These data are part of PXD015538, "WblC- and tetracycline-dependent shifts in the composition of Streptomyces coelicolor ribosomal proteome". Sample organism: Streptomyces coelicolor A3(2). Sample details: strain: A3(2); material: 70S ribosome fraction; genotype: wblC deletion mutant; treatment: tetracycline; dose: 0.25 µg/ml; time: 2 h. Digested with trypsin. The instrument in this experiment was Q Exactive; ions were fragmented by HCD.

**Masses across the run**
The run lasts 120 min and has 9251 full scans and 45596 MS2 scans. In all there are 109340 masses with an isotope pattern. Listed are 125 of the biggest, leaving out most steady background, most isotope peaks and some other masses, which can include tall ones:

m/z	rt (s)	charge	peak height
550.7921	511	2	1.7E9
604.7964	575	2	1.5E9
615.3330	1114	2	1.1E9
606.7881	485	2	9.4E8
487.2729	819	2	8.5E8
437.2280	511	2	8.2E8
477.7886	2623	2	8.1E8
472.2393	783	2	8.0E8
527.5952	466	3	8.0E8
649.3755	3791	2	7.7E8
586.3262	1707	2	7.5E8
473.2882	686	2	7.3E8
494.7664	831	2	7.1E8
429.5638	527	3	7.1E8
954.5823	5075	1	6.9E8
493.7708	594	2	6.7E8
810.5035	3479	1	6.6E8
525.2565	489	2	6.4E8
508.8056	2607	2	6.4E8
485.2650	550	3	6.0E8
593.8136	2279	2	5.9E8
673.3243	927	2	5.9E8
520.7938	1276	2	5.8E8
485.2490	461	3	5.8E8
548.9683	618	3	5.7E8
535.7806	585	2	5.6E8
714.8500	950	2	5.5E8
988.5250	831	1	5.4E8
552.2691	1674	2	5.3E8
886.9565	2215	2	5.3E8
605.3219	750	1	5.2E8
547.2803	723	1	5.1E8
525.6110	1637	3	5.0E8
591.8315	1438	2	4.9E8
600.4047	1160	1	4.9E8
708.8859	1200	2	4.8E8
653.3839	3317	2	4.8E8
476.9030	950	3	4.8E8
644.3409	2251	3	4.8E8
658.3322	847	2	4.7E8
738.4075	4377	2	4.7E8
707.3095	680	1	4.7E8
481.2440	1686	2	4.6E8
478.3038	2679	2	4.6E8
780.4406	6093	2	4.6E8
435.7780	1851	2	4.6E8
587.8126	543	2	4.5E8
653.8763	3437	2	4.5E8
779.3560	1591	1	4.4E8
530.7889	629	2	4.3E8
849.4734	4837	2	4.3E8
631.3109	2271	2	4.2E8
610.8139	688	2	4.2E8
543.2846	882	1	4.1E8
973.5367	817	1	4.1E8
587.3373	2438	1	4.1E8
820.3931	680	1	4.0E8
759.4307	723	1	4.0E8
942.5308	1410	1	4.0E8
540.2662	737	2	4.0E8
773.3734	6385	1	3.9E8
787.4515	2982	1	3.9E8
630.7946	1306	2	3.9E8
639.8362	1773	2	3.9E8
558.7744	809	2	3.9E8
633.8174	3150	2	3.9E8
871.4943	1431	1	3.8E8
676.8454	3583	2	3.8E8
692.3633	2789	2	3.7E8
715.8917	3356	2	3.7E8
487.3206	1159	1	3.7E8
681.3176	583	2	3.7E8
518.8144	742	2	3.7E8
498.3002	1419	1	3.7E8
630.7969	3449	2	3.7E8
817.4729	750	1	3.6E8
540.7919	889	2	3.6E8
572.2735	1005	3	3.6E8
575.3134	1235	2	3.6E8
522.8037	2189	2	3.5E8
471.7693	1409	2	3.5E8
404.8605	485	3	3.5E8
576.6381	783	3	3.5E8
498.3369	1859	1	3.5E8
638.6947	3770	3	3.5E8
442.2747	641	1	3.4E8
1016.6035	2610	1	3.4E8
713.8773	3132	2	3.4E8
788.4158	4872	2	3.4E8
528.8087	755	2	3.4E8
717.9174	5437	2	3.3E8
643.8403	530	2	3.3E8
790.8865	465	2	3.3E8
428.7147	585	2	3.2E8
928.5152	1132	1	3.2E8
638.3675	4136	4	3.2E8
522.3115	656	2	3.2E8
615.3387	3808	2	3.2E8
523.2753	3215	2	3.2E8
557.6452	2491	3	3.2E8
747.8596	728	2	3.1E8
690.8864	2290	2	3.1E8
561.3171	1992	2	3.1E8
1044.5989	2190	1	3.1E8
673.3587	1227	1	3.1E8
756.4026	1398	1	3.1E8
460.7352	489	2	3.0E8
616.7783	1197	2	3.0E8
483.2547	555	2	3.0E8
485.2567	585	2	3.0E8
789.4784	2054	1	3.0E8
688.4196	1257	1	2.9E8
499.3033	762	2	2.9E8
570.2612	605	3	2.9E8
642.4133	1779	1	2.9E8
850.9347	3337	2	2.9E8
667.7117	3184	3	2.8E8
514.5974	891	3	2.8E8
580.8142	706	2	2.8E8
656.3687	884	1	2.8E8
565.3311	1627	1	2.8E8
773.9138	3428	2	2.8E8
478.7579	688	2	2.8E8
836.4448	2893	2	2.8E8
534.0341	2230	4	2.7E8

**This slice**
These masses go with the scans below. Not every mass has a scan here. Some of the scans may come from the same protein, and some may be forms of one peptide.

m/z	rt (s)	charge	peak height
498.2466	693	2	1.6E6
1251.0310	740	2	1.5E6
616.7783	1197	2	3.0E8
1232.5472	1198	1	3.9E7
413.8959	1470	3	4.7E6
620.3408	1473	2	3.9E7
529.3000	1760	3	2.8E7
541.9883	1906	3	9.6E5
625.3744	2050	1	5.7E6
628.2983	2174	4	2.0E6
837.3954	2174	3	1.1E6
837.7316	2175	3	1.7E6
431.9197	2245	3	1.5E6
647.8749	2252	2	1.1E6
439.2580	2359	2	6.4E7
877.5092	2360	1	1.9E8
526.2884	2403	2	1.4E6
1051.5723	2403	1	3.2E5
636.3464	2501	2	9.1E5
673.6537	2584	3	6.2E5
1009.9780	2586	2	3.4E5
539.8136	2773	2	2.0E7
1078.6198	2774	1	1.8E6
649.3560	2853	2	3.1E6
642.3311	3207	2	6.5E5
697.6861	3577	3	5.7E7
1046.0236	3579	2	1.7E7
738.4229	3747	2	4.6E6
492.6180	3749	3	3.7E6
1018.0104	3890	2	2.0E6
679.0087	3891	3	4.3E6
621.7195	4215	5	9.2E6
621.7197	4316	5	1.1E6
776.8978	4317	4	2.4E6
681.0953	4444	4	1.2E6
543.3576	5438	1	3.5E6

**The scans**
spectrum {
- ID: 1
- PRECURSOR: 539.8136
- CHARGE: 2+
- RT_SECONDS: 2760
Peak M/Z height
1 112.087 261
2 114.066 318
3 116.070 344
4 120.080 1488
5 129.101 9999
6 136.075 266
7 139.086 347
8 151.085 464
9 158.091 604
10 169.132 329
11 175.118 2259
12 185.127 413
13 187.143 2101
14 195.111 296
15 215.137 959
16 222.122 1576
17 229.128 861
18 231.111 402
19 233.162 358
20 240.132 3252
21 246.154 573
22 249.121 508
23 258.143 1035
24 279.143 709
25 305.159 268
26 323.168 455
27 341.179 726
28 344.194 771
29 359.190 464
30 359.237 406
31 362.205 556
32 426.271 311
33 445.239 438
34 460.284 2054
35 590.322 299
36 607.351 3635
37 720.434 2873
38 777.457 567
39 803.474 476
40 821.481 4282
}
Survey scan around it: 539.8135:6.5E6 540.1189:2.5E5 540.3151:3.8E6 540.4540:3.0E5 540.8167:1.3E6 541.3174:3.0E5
Proposed peptides: {"EKTLFTIAR": 0.99}
Fragment matches: 175.118 y1 | 246.154 y2 | 359.237 y3 | 460.284 y4 | 607.351 y5 | 720.434 y6 | 821.481 y7 | 258.143 b2 | 359.190 b3 | 158.091 y1-NH3 | 229.128 y2-NH3 | 590.322 y5-NH3 | 803.474 y7-H2O | 240.132 b2-H2O | 341.179 b3-H2O | 185.127 int(IA) | 187.143 int(TL-CO) | 215.137 int(TL) | 231.111 int(FT-H2O) | 249.121 int(FT) | 344.194 int(TLF-H2O) | 362.205 int(TLF) | 112.087 R-NH3 immonium | 120.080 F immonium

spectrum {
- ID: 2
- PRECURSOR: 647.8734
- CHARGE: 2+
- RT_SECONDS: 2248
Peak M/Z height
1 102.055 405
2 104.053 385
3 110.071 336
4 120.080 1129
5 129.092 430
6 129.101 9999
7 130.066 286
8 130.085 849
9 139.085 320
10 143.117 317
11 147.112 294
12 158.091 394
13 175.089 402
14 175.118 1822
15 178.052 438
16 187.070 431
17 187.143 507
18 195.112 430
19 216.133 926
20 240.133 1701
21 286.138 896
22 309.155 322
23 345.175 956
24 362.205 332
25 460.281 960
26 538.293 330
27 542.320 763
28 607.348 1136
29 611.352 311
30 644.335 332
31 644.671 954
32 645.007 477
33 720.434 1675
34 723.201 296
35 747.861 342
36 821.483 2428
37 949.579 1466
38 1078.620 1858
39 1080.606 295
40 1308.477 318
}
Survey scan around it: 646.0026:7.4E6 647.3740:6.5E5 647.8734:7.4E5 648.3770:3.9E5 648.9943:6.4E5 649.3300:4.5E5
Proposed peptides: {"SKEKTLFTIAR selected as M+1": 0.90}
Fragment matches: 175.118 y1 | 460.281 y4 | 607.348 y5 | 720.434 y6 | 821.483 y7 | 949.579 y8 | 1078.620 y9 | 216.133 b2 | 345.175 b3 | 158.091 y1-NH3 | 362.205 int(TLF) | 102.055 E immonium | 120.080 F immonium

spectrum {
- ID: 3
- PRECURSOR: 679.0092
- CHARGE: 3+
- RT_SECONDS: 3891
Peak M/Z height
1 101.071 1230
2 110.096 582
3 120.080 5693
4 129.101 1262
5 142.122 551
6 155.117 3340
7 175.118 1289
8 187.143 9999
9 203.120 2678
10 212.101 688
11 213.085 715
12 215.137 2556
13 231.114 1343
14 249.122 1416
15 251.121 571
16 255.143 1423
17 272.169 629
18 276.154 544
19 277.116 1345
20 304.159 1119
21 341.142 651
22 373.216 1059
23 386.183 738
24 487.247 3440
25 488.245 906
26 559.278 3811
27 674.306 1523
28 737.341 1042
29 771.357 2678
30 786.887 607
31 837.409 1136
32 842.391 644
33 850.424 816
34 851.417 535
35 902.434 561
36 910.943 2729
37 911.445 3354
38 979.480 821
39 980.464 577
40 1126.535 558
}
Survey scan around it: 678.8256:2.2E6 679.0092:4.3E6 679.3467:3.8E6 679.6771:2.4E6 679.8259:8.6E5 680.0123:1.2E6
Proposed peptides: {"TLFTIAREGGFAPDGETPR": 0.99}
Fragment matches: 175.118 y1 | 272.169 y2 | 373.216 y3 | 559.278 y5 | 674.306 y6 | 771.357 y7 | 386.183 y7^2 | 842.391 y8 | 786.887 y15^2 | 837.409 y16^2 | 910.943 y17^2 | 215.137 b2 | 255.143 y2-NH3 | 902.434 y17-NH3^2 | 187.143 a2 | 213.085 int(PD) | 249.122 int(FT) | 341.142 int(APDG) | 120.080 F immonium | 911.445 y17^2 iso1
Probable co-eluting peptide: VMFELSYPNEK (2+), giving 231.114 b2 | 276.154 y2 | 487.247 y4 | 737.341 y6 | 850.424 y7 | 1126.535 y9

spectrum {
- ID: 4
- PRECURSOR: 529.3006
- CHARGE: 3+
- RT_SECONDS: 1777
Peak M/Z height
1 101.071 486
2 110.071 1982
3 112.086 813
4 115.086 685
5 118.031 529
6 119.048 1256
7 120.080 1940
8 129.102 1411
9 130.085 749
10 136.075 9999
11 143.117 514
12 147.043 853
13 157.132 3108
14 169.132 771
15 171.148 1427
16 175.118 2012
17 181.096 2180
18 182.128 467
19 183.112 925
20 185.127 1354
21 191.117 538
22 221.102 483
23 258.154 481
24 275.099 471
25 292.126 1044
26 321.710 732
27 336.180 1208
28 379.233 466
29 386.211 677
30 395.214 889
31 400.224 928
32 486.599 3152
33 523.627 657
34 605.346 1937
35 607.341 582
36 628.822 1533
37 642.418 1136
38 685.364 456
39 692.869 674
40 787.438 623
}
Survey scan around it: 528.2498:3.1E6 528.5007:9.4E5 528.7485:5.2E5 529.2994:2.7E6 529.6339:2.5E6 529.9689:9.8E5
Proposed peptides: {"ALAFRLDREPNRK": 0.60}
Fragment matches: 400.224 y6^2 | 185.127 b2 | 787.438 b7 | 129.102 y1-H2O | 130.085 y1-NH3 | 692.869 y11-NH3^2 | 157.132 a2 | 523.627 p-NH3^3 | 112.086 R-NH3 immonium | 120.080 F immonium

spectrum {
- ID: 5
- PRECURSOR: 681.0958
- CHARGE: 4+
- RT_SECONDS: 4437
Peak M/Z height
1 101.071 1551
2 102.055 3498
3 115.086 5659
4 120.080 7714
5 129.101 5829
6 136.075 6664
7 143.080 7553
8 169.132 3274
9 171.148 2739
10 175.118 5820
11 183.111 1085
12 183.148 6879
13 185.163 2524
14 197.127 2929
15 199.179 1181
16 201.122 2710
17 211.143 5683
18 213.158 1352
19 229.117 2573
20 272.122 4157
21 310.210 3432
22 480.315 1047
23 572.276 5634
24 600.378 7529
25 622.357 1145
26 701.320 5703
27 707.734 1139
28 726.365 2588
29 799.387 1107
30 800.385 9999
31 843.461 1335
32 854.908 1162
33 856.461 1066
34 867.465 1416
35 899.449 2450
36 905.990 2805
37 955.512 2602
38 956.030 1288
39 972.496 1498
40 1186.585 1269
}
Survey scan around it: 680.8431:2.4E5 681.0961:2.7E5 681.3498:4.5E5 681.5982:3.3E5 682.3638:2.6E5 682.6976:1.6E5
Proposed peptides: {"EPNRKEIPVIC(cam)DEQLVVEYYAR selected as M+1": 0.90}
Fragment matches: 175.118 y1 | 572.276 y4 | 701.320 y5 | 800.385 y6 | 899.449 y7 | 867.465 b7 | 726.365 b12^2 | 854.908 b14^2 | 102.055 a1 | 310.210 int(IPV) | 101.071 Q immonium | 136.075 Y immonium

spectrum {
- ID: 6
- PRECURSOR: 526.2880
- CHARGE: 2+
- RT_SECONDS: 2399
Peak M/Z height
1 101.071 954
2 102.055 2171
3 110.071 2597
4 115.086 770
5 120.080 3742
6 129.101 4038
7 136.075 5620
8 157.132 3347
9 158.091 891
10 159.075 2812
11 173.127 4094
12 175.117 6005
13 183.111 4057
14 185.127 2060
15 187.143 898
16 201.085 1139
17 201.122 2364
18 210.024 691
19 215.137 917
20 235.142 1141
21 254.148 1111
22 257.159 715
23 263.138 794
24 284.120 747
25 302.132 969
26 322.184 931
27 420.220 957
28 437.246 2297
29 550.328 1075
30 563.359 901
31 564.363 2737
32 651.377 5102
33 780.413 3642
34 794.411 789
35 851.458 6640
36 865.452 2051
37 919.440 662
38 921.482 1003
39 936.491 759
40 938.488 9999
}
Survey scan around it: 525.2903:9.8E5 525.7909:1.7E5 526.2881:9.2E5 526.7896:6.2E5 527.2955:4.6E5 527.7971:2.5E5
Proposed peptides: {"ISAETLYVR": 0.99}
Fragment matches: 175.117 y1 | 437.246 y3 | 550.328 y4 | 651.377 y5 | 780.413 y6 | 851.458 y7 | 938.488 y8 | 201.122 b2 | 158.091 y1-NH3 | 257.159 y2-NH3 | 420.220 y3-NH3 | 183.111 b2-H2O | 254.148 b3-H2O | 173.127 a2 | 159.075 int(SA) | 187.143 int(TL-CO) | 201.085 int(AE) | 215.137 int(TL) | 235.142 int(YV-CO) | 263.138 int(YV) | 284.120 int(AET-H2O) | 302.132 int(AET) | 102.055 E immonium | 136.075 Y immonium

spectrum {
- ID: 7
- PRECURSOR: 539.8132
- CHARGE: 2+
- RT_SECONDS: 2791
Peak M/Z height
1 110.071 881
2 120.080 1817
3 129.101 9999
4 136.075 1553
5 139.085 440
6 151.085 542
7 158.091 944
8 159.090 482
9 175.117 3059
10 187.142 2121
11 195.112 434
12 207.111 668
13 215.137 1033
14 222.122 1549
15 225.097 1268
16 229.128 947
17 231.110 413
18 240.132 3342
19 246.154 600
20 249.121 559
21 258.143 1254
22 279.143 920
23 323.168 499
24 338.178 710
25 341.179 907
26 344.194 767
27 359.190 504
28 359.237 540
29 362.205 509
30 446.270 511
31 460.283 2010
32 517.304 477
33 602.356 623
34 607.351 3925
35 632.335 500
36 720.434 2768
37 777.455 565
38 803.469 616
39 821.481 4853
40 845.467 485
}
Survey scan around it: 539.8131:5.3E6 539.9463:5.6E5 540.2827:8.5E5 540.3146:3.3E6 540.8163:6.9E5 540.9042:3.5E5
Same precursor as scan 1. Recurring here: that scan's b3, y1, y2, y3, y4, y5, y6 and y7.
Proposed peptides: {"EKTLFTIAR": 0.99}
Fragment matches: 175.117 y1 | 246.154 y2 | 359.237 y3 | 460.283 y4 | 607.351 y5 | 720.434 y6 | 821.481 y7 | 258.143 b2 | 359.190 b3 | 158.091 y1-NH3 | 229.128 y2-NH3 | 803.469 y7-H2O | 240.132 b2-H2O | 341.179 b3-H2O | 187.142 int(TL-CO) | 215.137 int(TL) | 231.110 int(FT-H2O) | 249.121 int(FT) | 344.194 int(TLF-H2O) | 362.205 int(TLF) | 120.080 F immonium

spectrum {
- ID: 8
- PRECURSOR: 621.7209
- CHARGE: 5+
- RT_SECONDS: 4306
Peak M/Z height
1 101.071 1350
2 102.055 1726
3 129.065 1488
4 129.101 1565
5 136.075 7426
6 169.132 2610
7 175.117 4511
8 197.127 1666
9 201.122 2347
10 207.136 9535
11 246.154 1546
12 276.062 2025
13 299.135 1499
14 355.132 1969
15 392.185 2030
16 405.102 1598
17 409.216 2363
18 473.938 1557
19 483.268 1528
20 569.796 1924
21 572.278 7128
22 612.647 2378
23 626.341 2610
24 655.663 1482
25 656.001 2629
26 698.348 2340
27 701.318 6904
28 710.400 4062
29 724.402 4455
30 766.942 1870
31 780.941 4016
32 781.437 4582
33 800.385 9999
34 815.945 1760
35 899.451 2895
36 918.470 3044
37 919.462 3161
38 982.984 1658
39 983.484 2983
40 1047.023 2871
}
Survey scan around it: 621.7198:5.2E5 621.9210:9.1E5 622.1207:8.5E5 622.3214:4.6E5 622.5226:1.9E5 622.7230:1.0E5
Proposed peptides: {"LDREPNRKEIPVIC(cam)DEQLVVEYYAR": 0.99}
Fragment matches: 175.117 y1 | 246.154 y2 | 409.216 y3 | 572.278 y4 | 701.318 y5 | 800.385 y6 | 899.451 y7 | 569.796 b9^2 | 626.341 b10^2 | 724.402 b12^2 | 483.268 b12^3 | 780.941 b13^2 | 918.470 b15^2 | 612.647 b15^3 | 982.984 b16^2 | 655.663 b16^3 | 1047.023 b17^2 | 698.348 b17^3 | 392.185 y3-NH3 | 201.122 a2 | 169.132 int(PV-CO) | 197.127 int(PV) | 276.062 int(C(cam)D) | 405.102 int(C(cam)DE) | 101.071 Q immonium | 102.055 E immonium | 136.075 Y immonium | 656.001 b16^3 iso1 | 781.437 b13^2 iso1 | 983.484 b16^2 iso1

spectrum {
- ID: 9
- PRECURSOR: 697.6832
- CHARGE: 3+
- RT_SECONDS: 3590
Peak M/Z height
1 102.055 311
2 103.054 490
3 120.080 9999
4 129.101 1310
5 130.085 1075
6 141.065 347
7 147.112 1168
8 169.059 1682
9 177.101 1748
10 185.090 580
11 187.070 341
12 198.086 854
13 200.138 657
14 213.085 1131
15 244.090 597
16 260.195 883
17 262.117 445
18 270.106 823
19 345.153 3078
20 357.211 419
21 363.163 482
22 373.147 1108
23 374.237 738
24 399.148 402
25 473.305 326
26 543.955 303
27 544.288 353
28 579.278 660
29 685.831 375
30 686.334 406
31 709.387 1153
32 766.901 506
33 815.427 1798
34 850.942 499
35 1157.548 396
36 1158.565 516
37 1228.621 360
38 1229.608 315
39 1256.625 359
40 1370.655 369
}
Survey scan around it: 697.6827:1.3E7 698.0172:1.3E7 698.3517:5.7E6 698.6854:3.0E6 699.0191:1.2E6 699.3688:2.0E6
Proposed peptides: {"EGGFAPDGETPRYLQVNLK": 0.99}
Fragment matches: 147.112 y1 | 260.195 y2 | 374.237 y3 | 473.305 y4 | 709.387 y12^2 | 766.901 y13^2 | 815.427 y14^2 | 850.942 y15^2 | 187.070 b2 | 244.090 b3 | 129.101 y1-H2O | 130.085 y1-NH3 | 357.211 y3-NH3 | 169.059 b2-H2O | 373.147 b4-H2O | 102.055 a1 | 185.090 int(PD-CO) | 213.085 int(PD) | 262.117 int(GGF) | 270.106 int(PDG) | 399.148 int(PDGE) | 120.080 F immonium

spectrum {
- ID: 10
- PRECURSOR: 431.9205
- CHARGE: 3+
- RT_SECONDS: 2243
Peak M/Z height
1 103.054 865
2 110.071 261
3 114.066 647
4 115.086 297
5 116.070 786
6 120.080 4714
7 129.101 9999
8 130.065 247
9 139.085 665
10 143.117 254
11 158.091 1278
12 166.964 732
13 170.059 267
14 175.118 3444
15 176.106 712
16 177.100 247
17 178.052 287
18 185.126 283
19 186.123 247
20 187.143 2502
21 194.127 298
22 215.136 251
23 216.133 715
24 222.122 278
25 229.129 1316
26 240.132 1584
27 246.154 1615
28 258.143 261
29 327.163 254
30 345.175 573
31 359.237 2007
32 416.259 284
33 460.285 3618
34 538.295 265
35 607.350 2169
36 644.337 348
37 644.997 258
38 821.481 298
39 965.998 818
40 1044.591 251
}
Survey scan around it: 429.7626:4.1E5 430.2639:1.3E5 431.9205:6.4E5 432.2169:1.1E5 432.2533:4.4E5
Against scan 1, this peptide measures about 215.13 Da heavier. The peaks in common include that scan's y1, y2, y3, y4, y5 and y7.
Proposed peptides: {"SKEKTLFTIAR": 0.98}
Fragment matches: 175.118 y1 | 246.154 y2 | 359.237 y3 | 460.285 y4 | 607.350 y5 | 821.481 y7 | 216.133 b2 | 345.175 b3 | 158.091 y1-NH3 | 229.129 y2-NH3 | 327.163 b3-H2O | 185.126 int(IA) | 187.143 int(TL-CO) | 215.136 int(TL) | 240.132 int(KE-H2O) | 258.143 int(KE) | 120.080 F immonium

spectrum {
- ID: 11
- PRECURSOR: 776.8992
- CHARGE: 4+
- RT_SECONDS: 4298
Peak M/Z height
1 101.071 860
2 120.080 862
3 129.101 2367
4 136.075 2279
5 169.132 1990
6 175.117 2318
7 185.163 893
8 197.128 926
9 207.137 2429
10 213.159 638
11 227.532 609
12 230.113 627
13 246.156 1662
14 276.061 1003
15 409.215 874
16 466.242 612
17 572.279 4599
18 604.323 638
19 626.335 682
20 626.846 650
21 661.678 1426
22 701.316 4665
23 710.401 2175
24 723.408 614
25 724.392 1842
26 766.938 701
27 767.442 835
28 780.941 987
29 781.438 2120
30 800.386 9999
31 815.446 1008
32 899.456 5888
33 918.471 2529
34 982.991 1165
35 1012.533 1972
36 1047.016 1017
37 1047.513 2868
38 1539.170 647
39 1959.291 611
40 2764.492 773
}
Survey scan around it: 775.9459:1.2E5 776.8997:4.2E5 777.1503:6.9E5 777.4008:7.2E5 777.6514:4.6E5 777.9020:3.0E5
The same neutral mass as scan 8, in a different charge state and at about the same time. Recurring here: scan 8's b17^2, y1, y2, y3, y4, y5, y6 and y7.
Proposed peptides: {"LDREPNRKEIPVIC(cam)DEQLVVEYYAR": 0.99}
Fragment matches: 175.117 y1 | 246.156 y2 | 409.215 y3 | 572.279 y4 | 701.316 y5 | 800.386 y6 | 899.456 y7 | 1012.533 y8 | 626.335 b10^2 | 724.392 b12^2 | 780.941 b13^2 | 918.471 b15^2 | 982.991 b16^2 | 1047.016 b17^2 | 169.132 int(PV-CO) | 185.163 int(VI-CO) | 197.128 int(PV) | 213.159 int(VI) | 276.061 int(C(cam)D) | 101.071 Q immonium | 136.075 Y immonium

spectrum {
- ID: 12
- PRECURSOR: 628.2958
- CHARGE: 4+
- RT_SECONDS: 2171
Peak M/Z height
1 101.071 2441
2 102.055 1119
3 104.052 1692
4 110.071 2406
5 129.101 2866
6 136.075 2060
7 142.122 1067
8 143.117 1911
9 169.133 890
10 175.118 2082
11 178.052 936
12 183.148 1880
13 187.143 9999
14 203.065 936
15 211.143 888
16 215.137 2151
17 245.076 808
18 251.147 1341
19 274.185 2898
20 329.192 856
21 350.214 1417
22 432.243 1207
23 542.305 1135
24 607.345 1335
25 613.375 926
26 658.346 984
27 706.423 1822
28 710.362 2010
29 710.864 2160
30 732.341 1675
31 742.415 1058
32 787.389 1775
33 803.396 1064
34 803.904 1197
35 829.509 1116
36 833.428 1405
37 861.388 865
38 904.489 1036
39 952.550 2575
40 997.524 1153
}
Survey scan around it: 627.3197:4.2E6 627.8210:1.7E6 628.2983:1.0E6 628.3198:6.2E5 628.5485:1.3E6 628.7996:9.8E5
Proposed peptides: {"TLMSDEEVADERHPIEASPEVR": 0.90}
Fragment matches: 175.118 y1 | 274.185 y2 | 658.346 y6 | 787.389 y7 | 997.524 y9 | 710.362 y12^2 | 803.396 y14^2 | 215.137 b2 | 187.143 a2 | 183.148 int(PI-CO) | 203.065 int(SD) | 211.143 int(PI) | 245.076 int(DE) | 102.055 E immonium | 104.052 M immonium | 110.071 H immonium | 710.864 y12^2 iso1 | 803.904 y14^2 iso1

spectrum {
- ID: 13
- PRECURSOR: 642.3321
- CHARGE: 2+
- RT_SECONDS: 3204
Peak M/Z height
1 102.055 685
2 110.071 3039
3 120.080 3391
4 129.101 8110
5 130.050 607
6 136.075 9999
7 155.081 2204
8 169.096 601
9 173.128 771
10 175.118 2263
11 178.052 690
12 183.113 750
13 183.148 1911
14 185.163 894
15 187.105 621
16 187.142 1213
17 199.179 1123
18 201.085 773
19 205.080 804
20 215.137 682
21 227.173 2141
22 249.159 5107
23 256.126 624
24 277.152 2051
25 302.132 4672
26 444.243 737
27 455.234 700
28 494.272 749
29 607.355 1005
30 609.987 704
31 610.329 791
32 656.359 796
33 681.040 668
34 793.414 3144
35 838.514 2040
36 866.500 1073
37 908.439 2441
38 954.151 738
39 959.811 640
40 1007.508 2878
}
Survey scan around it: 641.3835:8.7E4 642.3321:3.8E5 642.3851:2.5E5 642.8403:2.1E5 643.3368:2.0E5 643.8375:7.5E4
Proposed peptides: {"LYVDGELVGYR": 0.99}
Fragment matches: 175.118 y1 | 494.272 y4 | 607.355 y5 | 793.414 y7 | 908.439 y8 | 1007.508 y9 | 277.152 b2 | 249.159 a2 | 102.055 E immonium | 136.075 Y immonium

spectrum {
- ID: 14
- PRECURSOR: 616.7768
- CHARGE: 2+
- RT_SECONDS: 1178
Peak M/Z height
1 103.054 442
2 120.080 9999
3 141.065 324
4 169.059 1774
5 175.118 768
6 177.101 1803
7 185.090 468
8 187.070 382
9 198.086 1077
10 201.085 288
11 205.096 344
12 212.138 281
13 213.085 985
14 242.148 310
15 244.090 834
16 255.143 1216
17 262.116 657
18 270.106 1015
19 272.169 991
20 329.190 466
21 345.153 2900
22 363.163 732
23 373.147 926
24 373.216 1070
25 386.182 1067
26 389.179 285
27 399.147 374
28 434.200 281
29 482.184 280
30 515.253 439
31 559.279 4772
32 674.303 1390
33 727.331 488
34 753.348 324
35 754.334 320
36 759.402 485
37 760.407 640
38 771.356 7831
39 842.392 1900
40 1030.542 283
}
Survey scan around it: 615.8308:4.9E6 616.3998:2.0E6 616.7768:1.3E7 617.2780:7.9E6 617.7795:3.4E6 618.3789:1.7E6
Compared with scan 3, the neutral mass is about 802.47 Da lighter. Recurring here: that scan's y1, y2, y3, y5, y6, y7, y7^2 and y8.
Proposed peptides: {"EGGFAPDGETPR": 0.99}
Fragment matches: 175.118 y1 | 272.169 y2 | 373.216 y3 | 559.279 y5 | 674.303 y6 | 771.356 y7 | 386.182 y7^2 | 842.392 y8 | 187.070 b2 | 244.090 b3 | 255.143 y2-NH3 | 753.348 y7-H2O | 754.334 y7-NH3 | 169.059 b2-H2O | 373.147 b4-H2O | 177.101 int(GF-CO) | 185.090 int(PD-CO) | 205.096 int(GF) | 213.085 int(PD) | 262.116 int(GGF) | 270.106 int(PDG) | 399.147 int(PDGE) | 120.080 F immonium

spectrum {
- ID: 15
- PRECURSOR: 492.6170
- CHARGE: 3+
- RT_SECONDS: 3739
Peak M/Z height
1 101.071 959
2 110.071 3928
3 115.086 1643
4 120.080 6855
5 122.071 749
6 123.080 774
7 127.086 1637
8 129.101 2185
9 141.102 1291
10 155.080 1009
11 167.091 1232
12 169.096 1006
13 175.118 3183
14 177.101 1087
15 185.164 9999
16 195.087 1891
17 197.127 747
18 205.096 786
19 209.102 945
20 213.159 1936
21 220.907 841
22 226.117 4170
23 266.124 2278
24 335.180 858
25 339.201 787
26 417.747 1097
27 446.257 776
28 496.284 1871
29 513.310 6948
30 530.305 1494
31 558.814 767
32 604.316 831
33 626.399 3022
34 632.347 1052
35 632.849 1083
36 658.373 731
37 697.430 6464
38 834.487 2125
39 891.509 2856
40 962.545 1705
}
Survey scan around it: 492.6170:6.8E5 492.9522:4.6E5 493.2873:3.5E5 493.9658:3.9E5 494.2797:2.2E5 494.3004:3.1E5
Proposed peptides: {"VIFGPAGHALPQLR": 0.99}
Fragment matches: 175.118 y1 | 513.310 y4 | 626.399 y5 | 697.430 y6 | 834.487 y7 | 417.747 y7^2 | 891.509 y8 | 446.257 y8^2 | 962.545 y9 | 530.305 y10^2 | 558.814 y11^2 | 632.347 y12^2 | 213.159 b2 | 496.284 b5-H2O | 185.164 a2 | 127.086 int(GP-CO) | 141.102 int(PA-CO) | 155.080 int(GP) | 167.091 int(GH-CO) | 169.096 int(PA) | 177.101 int(FG-CO) | 195.087 int(GH) | 205.096 int(FG) | 209.102 int(HA) | 226.117 int(PQ) | 266.124 int(AGH) | 339.201 int(LPQ) | 101.071 Q immonium | 110.071 H immonium | 120.080 F immonium | 632.849 y12^2 iso1

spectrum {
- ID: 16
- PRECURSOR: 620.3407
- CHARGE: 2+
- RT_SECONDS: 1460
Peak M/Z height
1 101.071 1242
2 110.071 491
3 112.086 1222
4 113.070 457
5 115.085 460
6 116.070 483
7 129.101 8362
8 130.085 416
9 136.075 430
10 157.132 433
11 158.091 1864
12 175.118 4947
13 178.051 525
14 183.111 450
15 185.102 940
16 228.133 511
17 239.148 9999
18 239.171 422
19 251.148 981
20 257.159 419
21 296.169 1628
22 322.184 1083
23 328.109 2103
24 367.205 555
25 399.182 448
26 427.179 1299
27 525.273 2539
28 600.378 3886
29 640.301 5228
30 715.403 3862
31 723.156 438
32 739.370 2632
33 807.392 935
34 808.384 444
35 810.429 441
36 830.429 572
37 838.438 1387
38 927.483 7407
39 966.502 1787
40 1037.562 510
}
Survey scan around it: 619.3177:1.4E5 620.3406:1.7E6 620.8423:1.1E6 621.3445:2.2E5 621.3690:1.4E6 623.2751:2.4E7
Proposed peptides: {"(cam)-VRPDDVVQVR": 0.70}
Fragment matches: 175.118 y1 | 600.378 y5 | 715.403 y6 | 830.429 y7 | 927.483 y8 | 525.273 b4 | 640.301 b5 | 739.370 b6 | 838.438 b7 | 966.502 b8 | 158.091 y1-NH3 | 257.159 y2-NH3 | 296.169 b2-NH3 | 129.101 a1 | 228.133 int(VQ) | 328.109 int(PDD) | 427.179 int(PDDV) | 101.071 Q immonium | 112.086 R-NH3 immonium

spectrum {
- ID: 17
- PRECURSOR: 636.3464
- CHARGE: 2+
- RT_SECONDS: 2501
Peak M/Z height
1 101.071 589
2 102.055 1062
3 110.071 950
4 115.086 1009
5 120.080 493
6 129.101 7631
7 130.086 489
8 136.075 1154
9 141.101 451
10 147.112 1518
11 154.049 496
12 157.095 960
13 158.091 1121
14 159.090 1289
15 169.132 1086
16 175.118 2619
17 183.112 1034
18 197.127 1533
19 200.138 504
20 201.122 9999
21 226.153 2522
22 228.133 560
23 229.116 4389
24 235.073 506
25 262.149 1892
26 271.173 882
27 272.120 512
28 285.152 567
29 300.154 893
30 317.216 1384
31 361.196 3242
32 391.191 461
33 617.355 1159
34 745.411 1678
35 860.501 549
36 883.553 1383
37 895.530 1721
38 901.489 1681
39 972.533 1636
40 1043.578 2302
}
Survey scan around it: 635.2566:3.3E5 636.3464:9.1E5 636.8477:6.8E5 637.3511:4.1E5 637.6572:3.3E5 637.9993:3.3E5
Proposed peptides: {"VEAAGVQIIESR": 0.99}
Fragment matches: 175.118 y1 | 262.149 y2 | 391.191 y3 | 617.355 y5 | 745.411 y6 | 972.533 y9 | 1043.578 y10 | 229.116 b2 | 300.154 b3 | 158.091 y1-NH3 | 201.122 a2 | 129.101 int(GV-CO) | 157.095 int(GV) | 200.138 int(VQ-CO) | 228.133 int(VQ) | 272.120 int(EAA) | 285.152 int(GVQ) | 101.071 Q immonium | 102.055 E immonium

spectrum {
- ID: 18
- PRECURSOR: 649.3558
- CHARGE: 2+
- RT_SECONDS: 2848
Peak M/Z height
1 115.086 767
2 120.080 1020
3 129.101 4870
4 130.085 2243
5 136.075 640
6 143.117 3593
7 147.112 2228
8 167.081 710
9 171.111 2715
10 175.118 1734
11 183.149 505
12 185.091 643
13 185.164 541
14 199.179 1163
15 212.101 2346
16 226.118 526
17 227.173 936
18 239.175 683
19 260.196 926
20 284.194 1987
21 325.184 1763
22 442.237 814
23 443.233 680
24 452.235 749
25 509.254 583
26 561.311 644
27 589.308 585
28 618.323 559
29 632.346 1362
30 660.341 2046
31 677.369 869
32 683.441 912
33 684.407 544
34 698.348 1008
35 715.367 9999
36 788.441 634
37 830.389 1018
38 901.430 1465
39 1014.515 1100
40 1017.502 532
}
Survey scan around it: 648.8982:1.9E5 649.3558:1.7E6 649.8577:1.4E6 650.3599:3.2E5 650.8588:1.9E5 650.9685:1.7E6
Proposed peptides: {"AVILADPSLNER": 0.99}
Fragment matches: 175.118 y1 | 715.367 y6 | 830.389 y7 | 901.430 y8 | 1014.515 y9 | 171.111 b2 | 284.194 b3 | 698.348 y6-NH3 | 143.117 a2 | 167.081 int(PS-H2O) | 185.091 int(PS) | 199.179 int(IL-CO) | 227.173 int(IL)

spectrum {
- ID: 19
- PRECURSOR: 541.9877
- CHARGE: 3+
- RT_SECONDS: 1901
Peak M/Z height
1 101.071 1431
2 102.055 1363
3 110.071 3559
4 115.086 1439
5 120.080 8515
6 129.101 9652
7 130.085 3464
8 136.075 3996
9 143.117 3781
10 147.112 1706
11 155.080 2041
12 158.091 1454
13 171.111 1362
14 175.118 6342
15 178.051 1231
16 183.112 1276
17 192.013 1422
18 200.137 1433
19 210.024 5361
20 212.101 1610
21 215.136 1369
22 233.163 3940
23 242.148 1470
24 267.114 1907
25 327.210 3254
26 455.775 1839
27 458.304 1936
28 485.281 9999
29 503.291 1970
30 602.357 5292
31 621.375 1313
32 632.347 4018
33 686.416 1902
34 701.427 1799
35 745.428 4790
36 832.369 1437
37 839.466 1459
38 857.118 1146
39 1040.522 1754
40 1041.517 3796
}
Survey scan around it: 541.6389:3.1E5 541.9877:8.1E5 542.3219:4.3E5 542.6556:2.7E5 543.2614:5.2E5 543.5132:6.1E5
Proposed peptides: {"GLRKPSAEVLQQVAK": 0.90}
Fragment matches: 147.112 y1 | 686.416 y6 | 485.281 y13^3 | 171.111 b2 | 327.210 b3 | 839.466 b8 | 129.101 y1-H2O | 130.085 y1-NH3 | 200.137 y2-H2O | 621.375 b6-H2O | 143.117 a2 | 101.071 Q immonium | 102.055 E immonium

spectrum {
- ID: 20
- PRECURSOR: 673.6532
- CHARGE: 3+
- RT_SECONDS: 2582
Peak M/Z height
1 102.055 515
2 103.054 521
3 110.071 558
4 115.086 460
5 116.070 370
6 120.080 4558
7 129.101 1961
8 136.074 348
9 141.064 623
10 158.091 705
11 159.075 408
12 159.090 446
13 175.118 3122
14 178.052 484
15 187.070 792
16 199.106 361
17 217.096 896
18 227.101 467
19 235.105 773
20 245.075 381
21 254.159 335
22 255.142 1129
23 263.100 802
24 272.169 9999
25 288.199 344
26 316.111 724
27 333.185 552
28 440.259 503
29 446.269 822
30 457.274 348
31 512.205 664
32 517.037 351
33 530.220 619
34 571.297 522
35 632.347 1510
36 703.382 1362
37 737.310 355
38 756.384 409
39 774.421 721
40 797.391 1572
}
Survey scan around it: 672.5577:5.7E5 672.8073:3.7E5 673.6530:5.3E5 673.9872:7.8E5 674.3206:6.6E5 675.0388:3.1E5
Proposed peptides: {"STHDAPQVTADVPEMPAPR": 0.90}
Fragment matches: 175.118 y1 | 272.169 y2 | 440.259 y4 | 571.297 y5 | 797.391 y7 | 512.205 b5 | 737.310 b7 | 158.091 y1-NH3 | 254.159 y2-H2O | 255.142 y2-NH3 | 159.075 int(DA-CO) | 187.070 int(DA) | 199.106 int(PE-CO) | 227.101 int(PE) | 102.055 E immonium | 110.071 H immonium

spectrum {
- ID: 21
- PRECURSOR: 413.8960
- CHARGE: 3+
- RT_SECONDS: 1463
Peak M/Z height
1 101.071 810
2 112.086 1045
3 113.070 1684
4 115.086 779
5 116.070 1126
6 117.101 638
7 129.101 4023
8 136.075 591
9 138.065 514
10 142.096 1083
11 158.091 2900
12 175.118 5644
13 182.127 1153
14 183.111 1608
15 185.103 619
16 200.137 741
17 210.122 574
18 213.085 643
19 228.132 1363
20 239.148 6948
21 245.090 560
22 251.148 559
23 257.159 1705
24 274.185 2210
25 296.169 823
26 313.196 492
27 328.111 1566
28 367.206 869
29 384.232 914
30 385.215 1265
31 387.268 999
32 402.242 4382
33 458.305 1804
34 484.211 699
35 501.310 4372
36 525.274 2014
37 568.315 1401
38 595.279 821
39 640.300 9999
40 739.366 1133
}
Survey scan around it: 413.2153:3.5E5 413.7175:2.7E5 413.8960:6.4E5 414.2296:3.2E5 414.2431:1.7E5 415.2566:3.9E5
Proposed peptides: {"(cam)-VRPDDVVQVR": 0.75}
Fragment matches: 175.118 y1 | 274.185 y2 | 402.242 y3 | 501.310 y4 | 313.196 b2 | 525.274 b4 | 640.300 b5 | 739.366 b6 | 158.091 y1-NH3 | 257.159 y2-NH3 | 384.232 y3-H2O | 385.215 y3-NH3 | 296.169 b2-NH3 | 129.101 a1 | 200.137 int(VQ-CO) | 213.085 int(PD) | 228.132 int(VQ) | 328.111 int(PDD) | 484.211 int(RPDD) | 101.071 Q immonium | 112.086 R-NH3 immonium

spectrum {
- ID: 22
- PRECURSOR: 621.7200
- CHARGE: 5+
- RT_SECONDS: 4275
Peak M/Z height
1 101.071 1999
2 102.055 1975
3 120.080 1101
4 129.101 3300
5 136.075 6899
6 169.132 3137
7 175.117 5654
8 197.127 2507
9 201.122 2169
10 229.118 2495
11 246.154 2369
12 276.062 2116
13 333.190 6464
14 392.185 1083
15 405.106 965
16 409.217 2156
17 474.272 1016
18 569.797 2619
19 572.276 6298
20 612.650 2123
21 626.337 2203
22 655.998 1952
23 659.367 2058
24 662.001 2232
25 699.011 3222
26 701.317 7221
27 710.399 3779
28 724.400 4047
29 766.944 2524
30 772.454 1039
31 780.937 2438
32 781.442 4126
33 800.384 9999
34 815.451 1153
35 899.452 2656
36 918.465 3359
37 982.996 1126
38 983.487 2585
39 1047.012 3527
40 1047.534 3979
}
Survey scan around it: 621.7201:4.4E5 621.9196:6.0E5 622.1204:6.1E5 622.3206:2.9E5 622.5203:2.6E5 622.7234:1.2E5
Same neutral mass as scan 11, in a different charge state and at about the same time. Recurring here: scan 11's b17^2, y1, y2, y3, y4, y5, y6 and y7.
Proposed peptides: {"LDREPNRKEIPVIC(cam)DEQLVVEYYAR": 0.99}
Fragment matches: 175.117 y1 | 246.154 y2 | 409.217 y3 | 572.276 y4 | 701.317 y5 | 800.384 y6 | 899.452 y7 | 229.118 b2 | 569.797 b9^2 | 626.337 b10^2 | 724.400 b12^2 | 780.937 b13^2 | 918.465 b15^2 | 612.650 b15^3 | 982.996 b16^2 | 1047.012 b17^2 | 392.185 y3-NH3 | 201.122 a2 | 169.132 int(PV-CO) | 197.127 int(PV) | 276.062 int(C(cam)D) | 405.106 int(C(cam)DE) | 101.071 Q immonium | 102.055 E immonium | 136.075 Y immonium | 781.442 b13^2 iso1

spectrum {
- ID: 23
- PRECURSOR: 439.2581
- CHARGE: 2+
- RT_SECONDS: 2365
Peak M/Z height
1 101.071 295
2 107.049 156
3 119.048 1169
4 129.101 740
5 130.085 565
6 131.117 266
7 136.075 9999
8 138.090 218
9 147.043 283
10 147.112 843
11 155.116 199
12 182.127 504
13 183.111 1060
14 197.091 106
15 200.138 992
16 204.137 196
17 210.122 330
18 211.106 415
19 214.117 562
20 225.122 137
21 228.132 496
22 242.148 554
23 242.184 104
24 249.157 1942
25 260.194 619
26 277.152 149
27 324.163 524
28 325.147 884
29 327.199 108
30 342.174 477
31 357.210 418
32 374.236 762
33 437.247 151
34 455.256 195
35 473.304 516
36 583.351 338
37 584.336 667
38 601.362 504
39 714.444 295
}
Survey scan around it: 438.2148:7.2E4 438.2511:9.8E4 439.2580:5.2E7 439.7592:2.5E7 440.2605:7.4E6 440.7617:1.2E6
Compared with scan 9, this peptide measures about 1213.53 Da lighter. The peaks in common include scan 9's y1, y2, y3 and y4.
Proposed peptides: {"YLQVNLK": 0.99}
Fragment matches: 147.112 y1 | 260.194 y2 | 374.236 y3 | 473.304 y4 | 601.362 y5 | 714.444 y6 | 277.152 b2 | 129.101 y1-H2O | 130.085 y1-NH3 | 242.184 y2-H2O | 357.210 y3-NH3 | 584.336 y5-NH3 | 249.157 a2 | 200.138 int(QV-CO) | 214.117 int(VN) | 228.132 int(QV) | 242.148 int(LQ) | 327.199 int(VNL) | 342.174 int(QVN) | 455.256 int(LQVN) | 101.071 Q immonium | 136.075 Y immonium

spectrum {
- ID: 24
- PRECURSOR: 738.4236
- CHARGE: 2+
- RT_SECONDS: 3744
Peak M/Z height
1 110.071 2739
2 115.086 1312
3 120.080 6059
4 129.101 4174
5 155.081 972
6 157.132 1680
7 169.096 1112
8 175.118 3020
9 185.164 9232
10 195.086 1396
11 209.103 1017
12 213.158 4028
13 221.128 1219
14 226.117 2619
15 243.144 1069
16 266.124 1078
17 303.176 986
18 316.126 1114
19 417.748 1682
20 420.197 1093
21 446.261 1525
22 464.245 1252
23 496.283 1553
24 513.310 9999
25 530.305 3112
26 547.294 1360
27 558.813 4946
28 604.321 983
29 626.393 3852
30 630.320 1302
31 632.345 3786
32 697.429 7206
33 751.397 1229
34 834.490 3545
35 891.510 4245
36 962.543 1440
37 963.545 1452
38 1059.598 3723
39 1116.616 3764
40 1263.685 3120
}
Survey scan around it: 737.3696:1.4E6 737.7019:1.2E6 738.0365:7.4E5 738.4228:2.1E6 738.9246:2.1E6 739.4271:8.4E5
The same neutral mass as scan 15, in a different charge state and at about the same time. Shared peaks include scan 15's y7, y7^2, y8, y8^2, y9, y10^2, y11^2 and y12^2.
Proposed peptides: {"VIFGPAGHALPQLR": 0.99}
Fragment matches: 175.118 y1 | 513.310 y4 | 626.393 y5 | 697.429 y6 | 834.490 y7 | 417.748 y7^2 | 891.510 y8 | 446.261 y8^2 | 962.543 y9 | 1059.598 y10 | 530.305 y10^2 | 1116.616 y11 | 558.813 y11^2 | 1263.685 y12 | 632.345 y12^2 | 213.158 b2 | 496.283 b5-H2O | 185.164 a2 | 155.081 int(GP) | 169.096 int(PA) | 195.086 int(GH) | 209.103 int(HA) | 226.117 int(PQ) | 266.124 int(AGH) | 547.294 int(PAGHAL) | 110.071 H immonium | 120.080 F immonium | 963.545 y9 iso1

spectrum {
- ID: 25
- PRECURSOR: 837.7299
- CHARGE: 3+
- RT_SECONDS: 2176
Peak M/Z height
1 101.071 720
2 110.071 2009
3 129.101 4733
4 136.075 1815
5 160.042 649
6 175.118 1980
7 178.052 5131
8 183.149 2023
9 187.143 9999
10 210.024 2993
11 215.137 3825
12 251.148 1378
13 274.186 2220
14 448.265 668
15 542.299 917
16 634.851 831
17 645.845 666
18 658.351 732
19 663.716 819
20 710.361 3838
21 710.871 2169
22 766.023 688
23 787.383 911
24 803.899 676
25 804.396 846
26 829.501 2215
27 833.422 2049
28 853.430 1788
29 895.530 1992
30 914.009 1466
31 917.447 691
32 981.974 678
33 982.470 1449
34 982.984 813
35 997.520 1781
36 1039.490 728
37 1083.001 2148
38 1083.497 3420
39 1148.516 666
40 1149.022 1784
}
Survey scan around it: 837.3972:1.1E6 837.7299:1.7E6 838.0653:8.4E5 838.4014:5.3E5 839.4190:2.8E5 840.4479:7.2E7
Proposed peptides: {"TLMSDEEVADERHPIEASPEVR selected as M+1": 0.99}
Fragment matches: 175.118 y1 | 274.186 y2 | 658.351 y6 | 787.383 y7 | 997.520 y9 | 645.845 y11^2 | 710.361 y12^2 | 917.447 y16^2 | 981.974 y17^2 | 1039.490 y18^2 | 1083.001 y19^2 | 1148.516 y20^2 | 215.137 b2 | 187.143 a2 | 110.071 H immonium | 982.470 y17^2 iso1 | 1083.497 y19^2 iso1 | 1149.022 y20^2 iso1

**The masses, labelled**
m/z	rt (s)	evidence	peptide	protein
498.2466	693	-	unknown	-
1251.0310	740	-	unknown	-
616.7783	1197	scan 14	EGGFAPDGETPR	rpsD
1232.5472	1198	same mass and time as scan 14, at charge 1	EGGFAPDGETPR	rpsD
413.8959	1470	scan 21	(cam)-VRPDDVVQVR (uncertain)	rpsD, if the peptide is right
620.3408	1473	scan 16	(cam)-VRPDDVVQVR (uncertain)	rpsD, if the peptide is right
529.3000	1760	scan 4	ALAFRLDREPNRK (uncertain)	rpsD, if the peptide is right
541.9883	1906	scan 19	GLRKPSAEVLQQVAK	DNA-binding protein (Q9FCH1)
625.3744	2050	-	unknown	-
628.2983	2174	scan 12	TLMSDEEVADERHPIEASPEVR	qcrA
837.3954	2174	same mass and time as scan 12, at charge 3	TLMSDEEVADERHPIEASPEVR	qcrA
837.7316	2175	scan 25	TLMSDEEVADERHPIEASPEVR selected as M+1	qcrA
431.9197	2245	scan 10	SKEKTLFTIAR	rpsD
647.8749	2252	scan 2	SKEKTLFTIAR selected as M+1	rpsD
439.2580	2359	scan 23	YLQVNLK	rpsD
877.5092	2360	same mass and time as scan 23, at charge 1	YLQVNLK	rpsD
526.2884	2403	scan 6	ISAETLYVR	DNA-binding protein (Q9FCH1)
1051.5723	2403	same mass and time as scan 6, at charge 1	ISAETLYVR	DNA-binding protein (Q9FCH1)
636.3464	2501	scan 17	VEAAGVQIIESR	f42a
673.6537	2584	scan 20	STHDAPQVTADVPEMPAPR	f42a
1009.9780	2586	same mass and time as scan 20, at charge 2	STHDAPQVTADVPEMPAPR	f42a
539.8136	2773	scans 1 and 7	EKTLFTIAR	rpsD
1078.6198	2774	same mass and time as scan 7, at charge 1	EKTLFTIAR	rpsD
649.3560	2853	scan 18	AVILADPSLNER	DNA-binding protein (Q9FCH1)
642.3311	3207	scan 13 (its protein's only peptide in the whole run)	LYVDGELVGYR	atrC (rests on one peptide)
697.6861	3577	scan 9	EGGFAPDGETPRYLQVNLK	rpsD
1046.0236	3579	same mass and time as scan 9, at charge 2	EGGFAPDGETPRYLQVNLK	rpsD
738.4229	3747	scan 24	VIFGPAGHALPQLR	qcrA
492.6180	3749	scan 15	VIFGPAGHALPQLR	qcrA
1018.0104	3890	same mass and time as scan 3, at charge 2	TLFTIAREGGFAPDGETPR	rpsD
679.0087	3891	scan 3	TLFTIAREGGFAPDGETPR	rpsD
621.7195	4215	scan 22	LDREPNRKEIPVIC(cam)DEQLVVEYYAR	rpsD
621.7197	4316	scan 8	LDREPNRKEIPVIC(cam)DEQLVVEYYAR	rpsD
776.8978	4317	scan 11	LDREPNRKEIPVIC(cam)DEQLVVEYYAR	rpsD
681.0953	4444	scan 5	EPNRKEIPVIC(cam)DEQLVVEYYAR selected as M+1	rpsD
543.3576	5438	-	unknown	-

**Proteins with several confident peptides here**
- Scans 1, 2, 3, 5, 7, 8, 9, 10, 11, 14, 22 and 23: 8 peptides of Small ribosomal subunit protein uS4 (rpsD, Q9KXP5). These scans cover residues 145-174 and 180-204 of its 204 residues. Scans 4, 16 and 21 may belong here too.
- Scans 6, 18 and 19: 3 peptides of DNA-binding protein (SCO4198, Q9FCH1). These scans cover residues 44-58, 62-70 and 87-98 of its 141 residues.
- Scans 12, 15, 24 and 25: 2 peptides of Cytochrome bc1 complex Rieske iron-sulfur subunit (qcrA, Q9X807). These scans cover residues 122-143 and 313-326 of its 353 residues.
- Scans 17 and 20: 2 peptides of F42a (f42a, Q9KIM1). These scans cover residues 2-20 and 215-226 of its 312 residues.